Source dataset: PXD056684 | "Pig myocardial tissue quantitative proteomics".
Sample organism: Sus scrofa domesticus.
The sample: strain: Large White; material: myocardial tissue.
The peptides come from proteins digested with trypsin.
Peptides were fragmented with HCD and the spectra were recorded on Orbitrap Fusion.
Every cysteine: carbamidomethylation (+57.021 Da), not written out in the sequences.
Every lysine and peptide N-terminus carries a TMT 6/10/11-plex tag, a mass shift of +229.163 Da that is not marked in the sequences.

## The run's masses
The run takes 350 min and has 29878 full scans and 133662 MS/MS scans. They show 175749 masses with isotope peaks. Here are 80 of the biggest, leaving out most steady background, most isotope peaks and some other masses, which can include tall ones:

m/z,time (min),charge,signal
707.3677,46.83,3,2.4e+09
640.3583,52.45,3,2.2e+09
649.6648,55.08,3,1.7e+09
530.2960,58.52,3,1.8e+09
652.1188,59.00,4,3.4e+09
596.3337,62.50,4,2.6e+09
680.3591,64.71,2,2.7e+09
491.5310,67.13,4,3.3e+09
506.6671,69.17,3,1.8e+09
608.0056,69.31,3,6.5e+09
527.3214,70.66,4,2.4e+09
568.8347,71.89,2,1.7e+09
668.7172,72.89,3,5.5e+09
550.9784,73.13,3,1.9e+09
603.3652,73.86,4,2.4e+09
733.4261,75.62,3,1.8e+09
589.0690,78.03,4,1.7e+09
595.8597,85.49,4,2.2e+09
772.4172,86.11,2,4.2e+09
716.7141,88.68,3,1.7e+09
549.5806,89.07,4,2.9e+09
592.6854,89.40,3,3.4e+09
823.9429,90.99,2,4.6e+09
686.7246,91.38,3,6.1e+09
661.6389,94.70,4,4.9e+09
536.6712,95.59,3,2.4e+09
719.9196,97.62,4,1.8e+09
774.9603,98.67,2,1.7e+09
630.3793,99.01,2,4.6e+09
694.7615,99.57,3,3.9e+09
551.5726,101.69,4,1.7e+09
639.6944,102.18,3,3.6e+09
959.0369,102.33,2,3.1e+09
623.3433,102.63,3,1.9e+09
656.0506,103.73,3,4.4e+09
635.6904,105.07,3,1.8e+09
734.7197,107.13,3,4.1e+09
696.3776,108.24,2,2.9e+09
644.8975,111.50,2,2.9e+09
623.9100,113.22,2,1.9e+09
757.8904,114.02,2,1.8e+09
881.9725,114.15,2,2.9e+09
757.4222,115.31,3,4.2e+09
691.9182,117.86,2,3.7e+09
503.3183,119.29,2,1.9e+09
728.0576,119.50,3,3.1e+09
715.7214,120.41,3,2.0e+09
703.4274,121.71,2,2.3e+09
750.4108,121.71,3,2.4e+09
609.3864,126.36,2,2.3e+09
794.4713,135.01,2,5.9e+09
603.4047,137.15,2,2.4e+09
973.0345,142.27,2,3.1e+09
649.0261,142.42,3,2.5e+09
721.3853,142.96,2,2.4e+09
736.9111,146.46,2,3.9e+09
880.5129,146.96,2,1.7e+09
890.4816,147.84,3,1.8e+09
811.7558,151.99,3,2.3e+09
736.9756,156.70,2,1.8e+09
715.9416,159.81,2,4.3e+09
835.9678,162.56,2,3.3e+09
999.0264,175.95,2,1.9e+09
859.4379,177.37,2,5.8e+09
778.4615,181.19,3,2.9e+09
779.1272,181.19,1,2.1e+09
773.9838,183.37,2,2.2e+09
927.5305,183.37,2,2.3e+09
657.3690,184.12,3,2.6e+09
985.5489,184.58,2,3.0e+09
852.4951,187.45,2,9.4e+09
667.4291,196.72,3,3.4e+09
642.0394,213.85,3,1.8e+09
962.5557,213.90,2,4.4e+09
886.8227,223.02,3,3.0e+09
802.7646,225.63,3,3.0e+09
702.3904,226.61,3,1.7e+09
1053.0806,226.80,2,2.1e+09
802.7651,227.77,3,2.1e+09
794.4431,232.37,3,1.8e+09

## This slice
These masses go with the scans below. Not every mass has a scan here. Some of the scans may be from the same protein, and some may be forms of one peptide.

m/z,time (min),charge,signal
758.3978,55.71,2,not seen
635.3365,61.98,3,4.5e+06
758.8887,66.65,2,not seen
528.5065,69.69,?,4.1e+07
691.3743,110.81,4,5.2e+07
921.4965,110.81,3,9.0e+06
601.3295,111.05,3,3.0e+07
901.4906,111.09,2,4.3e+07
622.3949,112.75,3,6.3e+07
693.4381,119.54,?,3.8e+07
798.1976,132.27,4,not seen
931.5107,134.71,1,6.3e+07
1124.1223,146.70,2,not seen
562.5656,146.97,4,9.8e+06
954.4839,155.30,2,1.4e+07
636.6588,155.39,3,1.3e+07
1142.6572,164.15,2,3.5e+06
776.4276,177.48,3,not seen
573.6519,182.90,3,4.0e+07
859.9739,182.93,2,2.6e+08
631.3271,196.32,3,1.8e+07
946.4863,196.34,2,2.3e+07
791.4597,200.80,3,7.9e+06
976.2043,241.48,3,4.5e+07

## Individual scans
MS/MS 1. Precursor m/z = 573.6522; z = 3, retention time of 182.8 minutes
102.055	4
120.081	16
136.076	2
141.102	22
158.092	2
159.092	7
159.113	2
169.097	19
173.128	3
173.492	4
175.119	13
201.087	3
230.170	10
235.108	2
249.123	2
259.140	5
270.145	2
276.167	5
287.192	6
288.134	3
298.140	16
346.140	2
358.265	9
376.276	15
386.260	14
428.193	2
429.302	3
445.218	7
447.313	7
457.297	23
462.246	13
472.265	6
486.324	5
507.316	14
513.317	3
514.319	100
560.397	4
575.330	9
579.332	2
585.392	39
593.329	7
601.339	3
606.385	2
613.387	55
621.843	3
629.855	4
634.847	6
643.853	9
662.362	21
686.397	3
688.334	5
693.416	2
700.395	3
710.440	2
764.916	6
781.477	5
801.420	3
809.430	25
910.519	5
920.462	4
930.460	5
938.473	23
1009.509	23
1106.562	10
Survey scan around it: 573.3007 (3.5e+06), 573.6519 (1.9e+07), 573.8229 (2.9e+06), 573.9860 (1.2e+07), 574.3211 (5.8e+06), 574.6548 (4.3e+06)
Fragment assignments: 102.06 imm(E), 120.08 imm(F), 141.10 internal PA-CO, 158.09 y1-NH3, 159.09 imm(W), 169.10 internal PA, 175.12 y1, 201.09 internal AE, 230.17 intact tag, 235.11 internal FS, 259.14 y2-NH3, 276.17 y2, 287.19 b1, 288.13 internal WT, 298.14 internal PAE, 358.27 a2, 386.26 b2, 429.30 a3, 445.22 y3-NH3, 457.30 b3, 462.25 y3, 486.32 a4, 514.32 b4, 575.33 y4, 585.39 a5, 613.39 b5, 662.36 y5, 710.44 b6, 781.48 b7, 809.43 y6, 910.52 b8, 920.46 y7-H2O, 938.47 y7, 1009.51 y8, 1106.56 y9
Best hit: GVAGVPAEFSIWTR [99%]

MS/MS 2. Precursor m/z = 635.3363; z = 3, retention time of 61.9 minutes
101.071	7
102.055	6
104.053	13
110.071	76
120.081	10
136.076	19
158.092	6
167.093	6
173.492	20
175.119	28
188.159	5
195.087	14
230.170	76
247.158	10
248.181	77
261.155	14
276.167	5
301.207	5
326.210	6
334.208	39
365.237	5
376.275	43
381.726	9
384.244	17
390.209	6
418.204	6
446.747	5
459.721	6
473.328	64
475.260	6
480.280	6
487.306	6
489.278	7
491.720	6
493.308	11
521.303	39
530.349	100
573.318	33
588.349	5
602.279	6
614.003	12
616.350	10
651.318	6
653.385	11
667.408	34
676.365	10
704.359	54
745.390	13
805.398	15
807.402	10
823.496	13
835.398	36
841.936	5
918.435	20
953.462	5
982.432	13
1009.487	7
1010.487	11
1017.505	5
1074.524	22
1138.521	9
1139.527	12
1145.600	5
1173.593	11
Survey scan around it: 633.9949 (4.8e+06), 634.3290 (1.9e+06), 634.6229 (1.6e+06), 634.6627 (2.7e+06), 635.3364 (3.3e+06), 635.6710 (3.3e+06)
Fragment assignments: 104.05 imm(M), 110.07 imm(H), 167.09 internal HG-CO, 195.09 internal HG, 230.17 intact tag, 301.21 b1, 334.21 y4^2, 376.28 y1, 473.33 y2, 530.35 y3, 573.32 b4, 614.00 precursor-CH4SO^3, 667.41 y4, 676.37 a5, 704.36 b5, 807.40 a6, 823.50 y6, 835.40 b6, 918.44 b7-CH4SO, 982.43 b7, 1017.51 b8-CH4SO, 1074.52 b9-CH4SO, 1138.52 b9, 1139.53 b9+i, 1173.59 b10-CH4SO
Best hit: AGTNMMM[Oxidation]VGVHGPK [99%]
Likely co-fragmented peptide: PGHLQEGFGCVVTNR (3+), giving 175.12 y1, 384.24 b2, 390.21 y3, 489.28 y4, 521.30 b3, 588.35 y5, 805.40 y7, 1009.49 y9

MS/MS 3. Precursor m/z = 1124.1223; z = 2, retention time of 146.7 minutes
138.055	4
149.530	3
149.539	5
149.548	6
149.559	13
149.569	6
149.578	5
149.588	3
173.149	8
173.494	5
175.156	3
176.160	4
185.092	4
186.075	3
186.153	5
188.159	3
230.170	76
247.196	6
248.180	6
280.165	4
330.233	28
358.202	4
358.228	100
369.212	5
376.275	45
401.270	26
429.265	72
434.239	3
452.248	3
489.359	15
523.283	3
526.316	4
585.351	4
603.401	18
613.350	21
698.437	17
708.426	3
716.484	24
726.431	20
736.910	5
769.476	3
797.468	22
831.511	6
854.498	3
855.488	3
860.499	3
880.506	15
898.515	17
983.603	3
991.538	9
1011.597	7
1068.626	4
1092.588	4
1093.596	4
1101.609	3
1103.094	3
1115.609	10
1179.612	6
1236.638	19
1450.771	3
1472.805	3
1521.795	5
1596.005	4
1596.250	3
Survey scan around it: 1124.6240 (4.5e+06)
Fragment assignments: 185.09 internal PS, 230.17 intact tag, 330.23 a1, 358.23 b1, 369.21 internal APSI, 376.28 y1, 401.27 a2, 429.27 b2, 489.36 y2, 526.32 b3, 585.35 a4, 603.40 y3, 613.35 b4, 698.44 a5, 708.43 b5-H2O, 716.48 y4, 726.43 b5, 769.48 a6, 797.47 b6, 831.51 y5, 880.51 b7-H2O, 898.52 b7, 983.60 a8, 991.54 y6, 1011.60 b8, 1068.63 b9, 1092.59 y7, 1093.60 y7+i, 1115.61 precursor-NH3^2, 1179.61 y8, 1236.64 y9, 1450.77 y11, 1521.80 y12
Best hit: QAPSIATIGSTCDLNLK [99%]

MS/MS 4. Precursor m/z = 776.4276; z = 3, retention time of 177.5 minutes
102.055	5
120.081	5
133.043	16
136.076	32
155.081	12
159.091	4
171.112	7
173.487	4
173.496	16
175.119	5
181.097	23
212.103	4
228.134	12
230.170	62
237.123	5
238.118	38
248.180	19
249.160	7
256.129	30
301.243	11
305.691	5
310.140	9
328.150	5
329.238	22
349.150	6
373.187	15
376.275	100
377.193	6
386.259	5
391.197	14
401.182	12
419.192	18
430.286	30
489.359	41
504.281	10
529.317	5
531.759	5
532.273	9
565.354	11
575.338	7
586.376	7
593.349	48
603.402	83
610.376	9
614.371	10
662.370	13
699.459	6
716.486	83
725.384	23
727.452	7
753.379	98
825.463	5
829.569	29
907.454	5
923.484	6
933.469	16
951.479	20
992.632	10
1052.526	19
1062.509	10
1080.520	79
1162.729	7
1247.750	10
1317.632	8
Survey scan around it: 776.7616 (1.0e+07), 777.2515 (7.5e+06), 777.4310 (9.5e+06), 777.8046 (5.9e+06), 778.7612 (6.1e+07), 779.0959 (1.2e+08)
Fragment assignments: 102.06 imm(E), 133.04 imm(C(cam)), 136.08 imm(Y), 155.08 internal PG, 228.13 internal IN, 230.17 intact tag, 238.12 internal PGT-H2O, 256.13 internal PGT, 301.24 a1, 310.14 internal PTE-H2O, 328.15 internal PTE, 329.24 b1, 376.28 y1, 419.19 internal PGTY, 430.29 b2, 489.36 y2, 504.28 internal YIIN, 532.27 internal PGTYI, 565.35 a3, 575.34 b3-H2O, 586.38 y3-NH3, 593.35 b3, 603.40 y3, 699.46 y4-NH3, 716.49 y4, 725.38 a4, 753.38 b4, 829.57 y5, 923.48 a6, 933.47 b6-H2O, 951.48 b6, 992.63 y6, 1052.53 a7, 1062.51 b7-H2O, 1080.52 b7, 1247.75 y9, 1317.63 b10-H2O
Best hit: VTYCPTEPGTYIINIK [99%]

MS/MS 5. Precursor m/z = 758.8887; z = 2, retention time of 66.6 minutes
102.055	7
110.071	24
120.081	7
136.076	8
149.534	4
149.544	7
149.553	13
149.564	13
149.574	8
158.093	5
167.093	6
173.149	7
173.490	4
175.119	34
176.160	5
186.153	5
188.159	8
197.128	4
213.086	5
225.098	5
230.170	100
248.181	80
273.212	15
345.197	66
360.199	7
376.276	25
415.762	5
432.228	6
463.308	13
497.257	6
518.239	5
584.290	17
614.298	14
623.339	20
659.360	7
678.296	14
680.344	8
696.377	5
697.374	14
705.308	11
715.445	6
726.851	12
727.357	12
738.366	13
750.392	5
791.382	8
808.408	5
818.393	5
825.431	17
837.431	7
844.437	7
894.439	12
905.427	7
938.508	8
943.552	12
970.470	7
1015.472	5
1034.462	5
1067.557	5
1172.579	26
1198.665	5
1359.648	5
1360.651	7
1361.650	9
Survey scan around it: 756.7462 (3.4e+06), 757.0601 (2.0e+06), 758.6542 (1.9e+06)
Fragment assignments: 120.08 imm(F), 230.17 intact tag, 345.20 b1, 376.28 y1, 432.23 b2, 463.31 y2, 623.34 y3, 680.34 b4, 738.37 y4, 837.43 y5, 894.44 b6, 1172.58 y8
Best hit: N[Deamidated]SFTVDCSK [99%]

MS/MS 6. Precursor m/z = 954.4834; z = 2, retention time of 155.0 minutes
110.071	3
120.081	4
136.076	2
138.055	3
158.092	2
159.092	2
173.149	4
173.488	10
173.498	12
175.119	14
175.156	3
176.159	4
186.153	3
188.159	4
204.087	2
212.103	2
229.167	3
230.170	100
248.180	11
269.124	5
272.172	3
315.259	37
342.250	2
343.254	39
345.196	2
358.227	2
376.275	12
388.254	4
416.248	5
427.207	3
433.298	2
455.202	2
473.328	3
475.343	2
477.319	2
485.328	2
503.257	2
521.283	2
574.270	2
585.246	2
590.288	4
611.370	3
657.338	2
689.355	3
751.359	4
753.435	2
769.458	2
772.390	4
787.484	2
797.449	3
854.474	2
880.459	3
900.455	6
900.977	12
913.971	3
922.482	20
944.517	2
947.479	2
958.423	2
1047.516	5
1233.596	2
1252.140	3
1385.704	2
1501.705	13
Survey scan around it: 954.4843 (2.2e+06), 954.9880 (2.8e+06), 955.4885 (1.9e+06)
Fragment assignments: 120.08 imm(F), 158.09 y1-NH3, 159.09 imm(W), 175.12 y1, 230.17 intact tag, 269.12 internal PGN, 315.26 a1, 343.25 b1, 455.20 internal PGNW, 503.26 y4, 590.29 y5, 611.37 b4, 689.36 y6, 769.46 a5, 772.39 y7-CH4SO, 797.45 b5, 900.46 y8-CH4SO, 922.48 precursor-CH4SO^2, 944.52 b6, 1047.52 y9-CH4SO, 1233.60 y10-CH4SO
Best hit: IPGNWFQM[Oxidation]VSAQER [99%]

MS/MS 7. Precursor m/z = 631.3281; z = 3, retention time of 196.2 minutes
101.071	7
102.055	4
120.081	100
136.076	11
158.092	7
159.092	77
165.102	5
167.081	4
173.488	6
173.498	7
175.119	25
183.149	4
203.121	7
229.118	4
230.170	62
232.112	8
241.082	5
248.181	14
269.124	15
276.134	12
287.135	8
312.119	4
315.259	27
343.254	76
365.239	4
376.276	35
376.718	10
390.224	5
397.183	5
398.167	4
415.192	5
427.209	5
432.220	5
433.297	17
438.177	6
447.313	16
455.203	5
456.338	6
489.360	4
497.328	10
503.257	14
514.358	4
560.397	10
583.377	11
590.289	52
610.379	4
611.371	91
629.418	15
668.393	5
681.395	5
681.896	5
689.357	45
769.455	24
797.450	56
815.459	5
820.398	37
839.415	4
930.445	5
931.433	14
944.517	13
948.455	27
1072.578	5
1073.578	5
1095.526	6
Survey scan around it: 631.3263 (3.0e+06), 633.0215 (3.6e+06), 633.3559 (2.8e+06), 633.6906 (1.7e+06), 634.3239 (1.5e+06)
Against scan 6, the neutral mass is about 15.99 Da lighter. Recurring here: scan 6's b1, b4, b5, b6, y1, y4, y5 and y6.
Fragment assignments: 101.07 imm(Q), 102.06 imm(E), 120.08 imm(F), 158.09 y1-NH3, 159.09 imm(W), 175.12 y1, 230.17 intact tag, 269.12 internal PGN, 276.13 internal FQ, 287.14 y2-NH3, 315.26 a1, 343.25 b1, 415.19 y3-NH3, 432.22 y3, 455.20 internal PGNW, 497.33 b3, 503.26 y4, 583.38 a4, 590.29 y5, 611.37 b4, 689.36 y6, 769.46 a5, 797.45 b5, 820.40 y7, 930.45 y8-H2O, 931.43 y8-NH3, 944.52 b6, 948.46 y8, 1072.58 b7, 1073.58 b7+i, 1095.53 y9
Best hit: IPGNWFQMVSAQER [99%]

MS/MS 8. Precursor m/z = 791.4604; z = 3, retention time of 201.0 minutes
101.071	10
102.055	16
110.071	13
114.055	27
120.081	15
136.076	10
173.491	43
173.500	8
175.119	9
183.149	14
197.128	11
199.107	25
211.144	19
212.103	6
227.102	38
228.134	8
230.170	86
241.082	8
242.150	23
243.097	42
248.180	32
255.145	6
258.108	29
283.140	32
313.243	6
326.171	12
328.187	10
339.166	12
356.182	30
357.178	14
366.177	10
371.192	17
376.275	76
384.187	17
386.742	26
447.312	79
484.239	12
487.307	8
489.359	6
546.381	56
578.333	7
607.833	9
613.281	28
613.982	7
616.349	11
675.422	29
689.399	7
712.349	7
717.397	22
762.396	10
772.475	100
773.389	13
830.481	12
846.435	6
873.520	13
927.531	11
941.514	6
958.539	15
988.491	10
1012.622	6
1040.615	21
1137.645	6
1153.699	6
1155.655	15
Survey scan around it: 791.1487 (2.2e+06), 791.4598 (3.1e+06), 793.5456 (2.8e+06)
Fragment assignments: 101.07 imm(Q), 102.06 imm(E), 230.17 intact tag, 376.28 y1, 384.19 internal PSQA, 386.74 y5^2, 489.36 y2, 546.38 y3, 578.33 y9^2, 675.42 y4, 772.48 y5, 1137.65 y9-H2O, 1155.66 y9
Best hit: LDDSSKLPSQAPEGLK [85%]

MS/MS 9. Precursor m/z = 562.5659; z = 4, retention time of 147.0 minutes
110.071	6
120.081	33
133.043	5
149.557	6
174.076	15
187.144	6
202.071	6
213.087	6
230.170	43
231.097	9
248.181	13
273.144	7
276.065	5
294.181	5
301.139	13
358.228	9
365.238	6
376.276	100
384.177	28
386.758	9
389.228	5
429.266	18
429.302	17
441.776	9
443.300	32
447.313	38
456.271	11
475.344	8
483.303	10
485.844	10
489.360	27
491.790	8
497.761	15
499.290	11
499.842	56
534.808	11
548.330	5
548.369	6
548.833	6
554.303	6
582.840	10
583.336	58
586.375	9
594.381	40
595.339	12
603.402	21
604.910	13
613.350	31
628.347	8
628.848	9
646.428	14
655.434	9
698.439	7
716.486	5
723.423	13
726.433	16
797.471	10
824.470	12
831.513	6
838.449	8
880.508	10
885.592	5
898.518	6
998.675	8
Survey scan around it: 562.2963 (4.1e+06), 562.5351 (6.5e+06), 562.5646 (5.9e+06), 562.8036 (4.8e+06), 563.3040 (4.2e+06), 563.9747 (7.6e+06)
Same neutral mass as scan 3, at another charge and at about the same time. Shared peaks include that scan's b5, b6, b7, y1, y2, y3, y4 and y5.
Fragment assignments: 133.04 imm(C(cam)), 230.17 intact tag, 358.23 b1, 376.28 y1, 429.27 b2, 489.36 y2, 586.38 y3-NH3, 595.34 b4-H2O, 603.40 y3, 613.35 b4, 698.44 a5, 716.49 y4, 726.43 b5, 797.47 b6, 831.51 y5, 880.51 b7-H2O, 898.52 b7
Best hit: QAPSIATIGSTCDLNLK [99%]

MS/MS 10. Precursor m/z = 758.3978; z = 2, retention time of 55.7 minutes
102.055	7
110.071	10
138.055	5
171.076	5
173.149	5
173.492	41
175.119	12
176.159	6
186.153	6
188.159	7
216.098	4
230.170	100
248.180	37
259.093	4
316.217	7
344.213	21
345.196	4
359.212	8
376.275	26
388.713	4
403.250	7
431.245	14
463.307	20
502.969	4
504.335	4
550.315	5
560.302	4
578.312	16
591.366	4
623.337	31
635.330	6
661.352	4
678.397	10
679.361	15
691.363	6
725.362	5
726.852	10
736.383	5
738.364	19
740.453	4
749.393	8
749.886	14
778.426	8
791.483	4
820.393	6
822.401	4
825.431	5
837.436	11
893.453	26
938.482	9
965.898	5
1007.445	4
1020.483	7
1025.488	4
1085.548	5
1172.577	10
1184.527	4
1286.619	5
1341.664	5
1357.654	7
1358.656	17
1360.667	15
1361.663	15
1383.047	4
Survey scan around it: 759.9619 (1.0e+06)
Relative to scan 5, this peptide measures about 0.98 Da lighter. Shared peaks include scan 5's y1, y2, y3, y4, y5 and y8. Moved by the same mass: that scan's b1 to 344.21, b2 to 431.25, b4 to 679.36, b6 to 893.45.
Fragment assignments: 230.17 intact tag, 316.22 a1, 344.21 b1, 376.28 y1, 403.25 a2, 431.25 b2, 463.31 y2, 550.32 a3, 560.30 b3-H2O, 578.31 b3, 623.34 y3, 661.35 b4-H2O, 679.36 b4, 738.36 y4, 749.39 precursor-H2O^2, 749.89 precursor-NH3^2, 778.43 b5, 837.44 y5, 893.45 b6, 938.48 y6, 1085.55 y7, 1172.58 y8
Best hit: NSFTVDCSK [99%]

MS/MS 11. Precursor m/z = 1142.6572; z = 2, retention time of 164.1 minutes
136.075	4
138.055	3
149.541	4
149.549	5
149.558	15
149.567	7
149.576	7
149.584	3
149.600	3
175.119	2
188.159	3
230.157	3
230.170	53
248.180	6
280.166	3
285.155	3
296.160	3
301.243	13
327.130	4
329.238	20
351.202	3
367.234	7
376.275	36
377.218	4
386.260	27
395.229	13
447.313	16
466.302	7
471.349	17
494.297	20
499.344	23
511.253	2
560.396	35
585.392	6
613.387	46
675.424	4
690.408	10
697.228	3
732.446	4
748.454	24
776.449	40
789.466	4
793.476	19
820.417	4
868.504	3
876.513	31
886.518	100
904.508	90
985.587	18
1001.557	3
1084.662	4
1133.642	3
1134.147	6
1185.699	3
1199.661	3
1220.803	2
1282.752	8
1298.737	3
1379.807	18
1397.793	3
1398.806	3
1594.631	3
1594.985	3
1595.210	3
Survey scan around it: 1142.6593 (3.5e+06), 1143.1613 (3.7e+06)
Fragment assignments: nothing assigned
Best hit: no peptide assigned

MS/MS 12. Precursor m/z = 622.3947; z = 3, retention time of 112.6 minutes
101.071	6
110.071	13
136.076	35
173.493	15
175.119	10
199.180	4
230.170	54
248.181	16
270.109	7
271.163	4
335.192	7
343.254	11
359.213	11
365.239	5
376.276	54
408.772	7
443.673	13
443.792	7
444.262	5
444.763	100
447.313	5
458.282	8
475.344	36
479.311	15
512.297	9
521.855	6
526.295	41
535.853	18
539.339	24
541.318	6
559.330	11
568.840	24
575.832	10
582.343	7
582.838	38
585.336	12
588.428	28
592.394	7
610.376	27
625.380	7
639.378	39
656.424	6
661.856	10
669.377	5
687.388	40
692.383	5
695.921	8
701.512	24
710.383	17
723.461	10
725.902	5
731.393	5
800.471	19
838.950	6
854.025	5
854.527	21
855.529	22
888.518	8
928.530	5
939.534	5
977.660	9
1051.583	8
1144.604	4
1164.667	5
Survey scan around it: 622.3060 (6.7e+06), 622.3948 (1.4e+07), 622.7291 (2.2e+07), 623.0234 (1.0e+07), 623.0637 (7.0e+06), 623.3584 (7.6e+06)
Fragment assignments: 136.08 imm(Y), 230.17 intact tag, 359.21 b1, 376.28 y1, 444.76 b4^2, 475.34 y2, 526.30 b5^2, 582.84 b6^2, 588.43 y3, 639.38 b7^2, 695.92 b8^2, 701.51 y4, 888.52 b4, 977.66 y6, 1051.58 b5, 1164.67 b6
Best hit: EKGDYILIVK [99%]
Likely co-fragmented peptide: EVTQLQSEIAYK (3+), giving 458.28 b2, 539.34 y2, 559.33 b3, 610.38 y3, 687.39 b4, 723.46 y4, 800.47 b5, 928.53 b6, 939.53 y6, 1144.60 b8

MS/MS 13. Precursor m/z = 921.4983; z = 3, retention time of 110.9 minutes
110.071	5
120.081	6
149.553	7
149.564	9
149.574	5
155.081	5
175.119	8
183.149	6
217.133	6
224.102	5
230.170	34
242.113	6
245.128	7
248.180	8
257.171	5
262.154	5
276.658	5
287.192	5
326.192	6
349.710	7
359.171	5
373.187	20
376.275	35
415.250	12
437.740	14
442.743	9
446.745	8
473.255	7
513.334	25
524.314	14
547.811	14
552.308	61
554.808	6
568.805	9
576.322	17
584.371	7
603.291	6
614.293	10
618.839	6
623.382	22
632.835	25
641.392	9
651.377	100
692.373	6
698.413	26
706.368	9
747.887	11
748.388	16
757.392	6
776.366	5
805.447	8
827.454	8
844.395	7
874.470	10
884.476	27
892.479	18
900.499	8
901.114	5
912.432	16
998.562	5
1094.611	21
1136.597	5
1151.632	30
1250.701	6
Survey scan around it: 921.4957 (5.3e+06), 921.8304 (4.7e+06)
Fragment assignments: 110.07 imm(H), 120.08 imm(F), 155.08 internal PG, 217.13 internal PF-CO, 224.10 internal PGS-H2O, 230.17 intact tag, 242.11 internal PGS, 245.13 internal PF, 257.17 y2^2, 276.66 b3^2, 287.19 b1, 326.19 b4^2, 349.71 y5^2, 373.19 internal PFQ, 376.28 y1, 415.25 b2, 437.74 b7-H2O^2, 442.74 y7^2, 446.75 b7^2, 513.33 y2, 524.31 a3, 547.81 y9^2, 552.31 b3, 568.81 b9^2, 576.32 y10^2, 584.37 y3, 614.29 internal PGSPFQ, 623.38 y4-H2O, 632.84 b10^2, 641.39 y4, 651.38 b4, 698.41 y5, 706.37 b11^2, 747.89 b12-H2O^2, 748.39 b12-H2O^2+i, 805.45 b6, 827.45 y6, 874.47 b7-H2O, 884.48 y7, 892.48 b7, 1094.61 y9, 1136.60 b9, 1151.63 y10, 1250.70 y11
Best hit: GQHVPGSPFQFTVGPLGEGGAHK [99%]

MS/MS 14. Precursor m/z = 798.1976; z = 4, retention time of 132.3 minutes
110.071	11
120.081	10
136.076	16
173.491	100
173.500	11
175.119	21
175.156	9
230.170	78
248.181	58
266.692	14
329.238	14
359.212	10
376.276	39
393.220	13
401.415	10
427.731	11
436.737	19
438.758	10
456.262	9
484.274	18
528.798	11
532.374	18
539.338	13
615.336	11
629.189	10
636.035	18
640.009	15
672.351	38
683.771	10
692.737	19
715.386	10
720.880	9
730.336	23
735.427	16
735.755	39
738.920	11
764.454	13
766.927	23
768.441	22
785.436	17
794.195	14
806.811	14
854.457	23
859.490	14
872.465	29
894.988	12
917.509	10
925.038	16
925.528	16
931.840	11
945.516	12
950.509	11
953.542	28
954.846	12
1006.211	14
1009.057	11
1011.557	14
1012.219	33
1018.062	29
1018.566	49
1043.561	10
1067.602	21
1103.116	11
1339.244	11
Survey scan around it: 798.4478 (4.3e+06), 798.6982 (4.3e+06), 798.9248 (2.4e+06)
Fragment assignments: 120.08 imm(F), 230.17 intact tag, 266.69 y2^2, 359.21 b1, 376.28 y1, 532.37 y2, 615.34 b5, 636.04 y13^3, 672.35 b6, 735.76 y16^3, 785.44 b7, 854.46 b8-H2O, 872.47 b8, 925.04 y12^2, 953.54 y13^2, 1009.06 y14-H2O^2, 1018.06 y14^2, 1018.57 y14^2+i, 1067.60 y15^2, 1103.12 y16^2
Best hit: EAGAGGLSIAVEGPSKAEIAFEDRK [99%]

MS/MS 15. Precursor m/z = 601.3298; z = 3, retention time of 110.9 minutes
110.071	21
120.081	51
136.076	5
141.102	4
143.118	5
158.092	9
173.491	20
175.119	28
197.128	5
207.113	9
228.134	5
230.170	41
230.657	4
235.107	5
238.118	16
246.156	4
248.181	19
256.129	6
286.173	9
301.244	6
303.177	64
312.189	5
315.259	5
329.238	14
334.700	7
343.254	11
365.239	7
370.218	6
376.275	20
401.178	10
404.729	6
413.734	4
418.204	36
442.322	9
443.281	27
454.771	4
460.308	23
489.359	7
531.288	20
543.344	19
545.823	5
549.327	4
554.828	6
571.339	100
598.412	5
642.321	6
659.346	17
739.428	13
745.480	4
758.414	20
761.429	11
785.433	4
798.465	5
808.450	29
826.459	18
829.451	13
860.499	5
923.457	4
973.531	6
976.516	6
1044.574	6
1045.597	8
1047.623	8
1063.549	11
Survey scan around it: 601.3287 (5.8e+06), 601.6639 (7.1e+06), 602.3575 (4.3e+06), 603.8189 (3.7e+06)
Fragment assignments: 120.08 imm(F), 158.09 y1-NH3, 175.12 y1, 207.11 internal SF-CO, 228.13 internal VQ, 230.17 intact tag, 235.11 internal SF, 238.12 internal PAS-H2O, 246.16 y2, 256.13 internal PAS, 301.24 a1, 303.18 y3, 329.24 b1, 401.18 y4-NH3, 418.20 y4, 443.28 b2, 531.29 y5, 543.34 a3, 571.34 b3, 642.32 y6-NH3, 659.35 y6, 739.43 b5, 758.41 y7, 798.47 a6, 808.45 b6-H2O, 826.46 b6, 829.45 y8, 973.53 b7, 976.52 y9, 1044.57 b8, 1063.55 y10
Best hit: VNQPASFAVQLN[Deamidated]GAR [99%]

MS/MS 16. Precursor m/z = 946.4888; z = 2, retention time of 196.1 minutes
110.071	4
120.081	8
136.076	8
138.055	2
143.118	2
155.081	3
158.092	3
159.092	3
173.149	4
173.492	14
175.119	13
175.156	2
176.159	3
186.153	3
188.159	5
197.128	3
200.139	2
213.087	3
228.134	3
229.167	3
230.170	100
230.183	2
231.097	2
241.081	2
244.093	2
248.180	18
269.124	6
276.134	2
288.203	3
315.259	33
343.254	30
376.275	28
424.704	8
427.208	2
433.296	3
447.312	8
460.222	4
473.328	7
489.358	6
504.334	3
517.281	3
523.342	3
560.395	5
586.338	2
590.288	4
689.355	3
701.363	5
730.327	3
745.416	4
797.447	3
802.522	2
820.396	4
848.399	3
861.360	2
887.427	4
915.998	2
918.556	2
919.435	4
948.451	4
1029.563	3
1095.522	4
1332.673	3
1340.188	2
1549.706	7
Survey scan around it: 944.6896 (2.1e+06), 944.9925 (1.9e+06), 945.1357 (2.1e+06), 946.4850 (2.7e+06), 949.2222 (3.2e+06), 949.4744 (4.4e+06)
Same neutral mass as scan 7, at another charge and at about the same time. Recurring here: scan 7's b1, b5, y1, y5, y6, y7, y8 and y9.
Fragment assignments: 120.08 imm(F), 158.09 y1-NH3, 159.09 imm(W), 175.12 y1, 230.17 intact tag, 269.12 internal PGN, 315.26 a1, 343.25 b1, 590.29 y5, 689.36 y6, 730.33 internal PGNWFQ, 797.45 b5, 820.40 y7, 948.45 y8, 1095.52 y9, 1549.71 y13
Best hit: IPGNWFQMVSAQER [99%]

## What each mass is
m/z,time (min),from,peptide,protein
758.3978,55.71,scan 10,NSFTVDCSK,Filamin-C isoform b (A0A480U5F8)
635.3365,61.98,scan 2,AGTNMMM[Oxidation]VGVHGPK,Filamin-C isoform b (A0A480U5F8)
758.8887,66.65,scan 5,N[Deamidated]SFTVDCSK,Filamin-C isoform b (A0A480U5F8)
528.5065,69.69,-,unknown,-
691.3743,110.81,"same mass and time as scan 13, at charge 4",GQHVPGSPFQFTVGPLGEGGAHK,Filamin-C isoform b (A0A480U5F8)
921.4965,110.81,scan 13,GQHVPGSPFQFTVGPLGEGGAHK,Filamin-C isoform b (A0A480U5F8)
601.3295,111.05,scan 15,VNQPASFAVQLN[Deamidated]GAR,Filamin-C isoform b (A0A480U5F8)
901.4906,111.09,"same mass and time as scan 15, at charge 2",VNQPASFAVQLN[Deamidated]GAR,Filamin-C isoform b (A0A480U5F8)
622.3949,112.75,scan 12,EKGDYILIVK,Filamin-C isoform b (A0A480U5F8)
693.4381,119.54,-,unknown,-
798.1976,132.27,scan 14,EAGAGGLSIAVEGPSKAEIAFEDRK,Filamin-C isoform b (A0A480U5F8)
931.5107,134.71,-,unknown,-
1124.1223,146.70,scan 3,QAPSIATIGSTCDLNLK,Filamin-C isoform b (A0A480U5F8)
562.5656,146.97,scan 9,QAPSIATIGSTCDLNLK,Filamin-C isoform b (A0A480U5F8)
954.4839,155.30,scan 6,IPGNWFQM[Oxidation]VSAQER,Filamin-C isoform b (A0A480U5F8)
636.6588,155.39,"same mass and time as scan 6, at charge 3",IPGNWFQM[Oxidation]VSAQER,Filamin-C isoform b (A0A480U5F8)
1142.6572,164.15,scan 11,unknown,-
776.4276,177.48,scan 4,VTYCPTEPGTYIINIK,Filamin-C isoform b (A0A480U5F8)
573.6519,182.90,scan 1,GVAGVPAEFSIWTR,Filamin-C isoform b (A0A480U5F8)
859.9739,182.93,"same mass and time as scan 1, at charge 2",GVAGVPAEFSIWTR,Filamin-C isoform b (A0A480U5F8)
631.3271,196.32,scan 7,IPGNWFQMVSAQER,Filamin-C isoform b (A0A480U5F8)
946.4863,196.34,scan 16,IPGNWFQMVSAQER,Filamin-C isoform b (A0A480U5F8)
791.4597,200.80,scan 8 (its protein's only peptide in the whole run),LDDSSKLPSQAPEGLK,ZNF609 (rests on one peptide)
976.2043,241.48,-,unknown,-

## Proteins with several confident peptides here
- Scans 1, 2, 3, 4, 5, 6, 7, 9, 10, 12, 13, 14, 15 and 16: 10 peptides of Filamin-C isoform b (A0A480U5F8). These scans cover residues 2066-2081, 2111-2141, 2262-2284, 2295-2333, 2391-2405, 2622-2644 and 2668-2677 of its 2693 residues.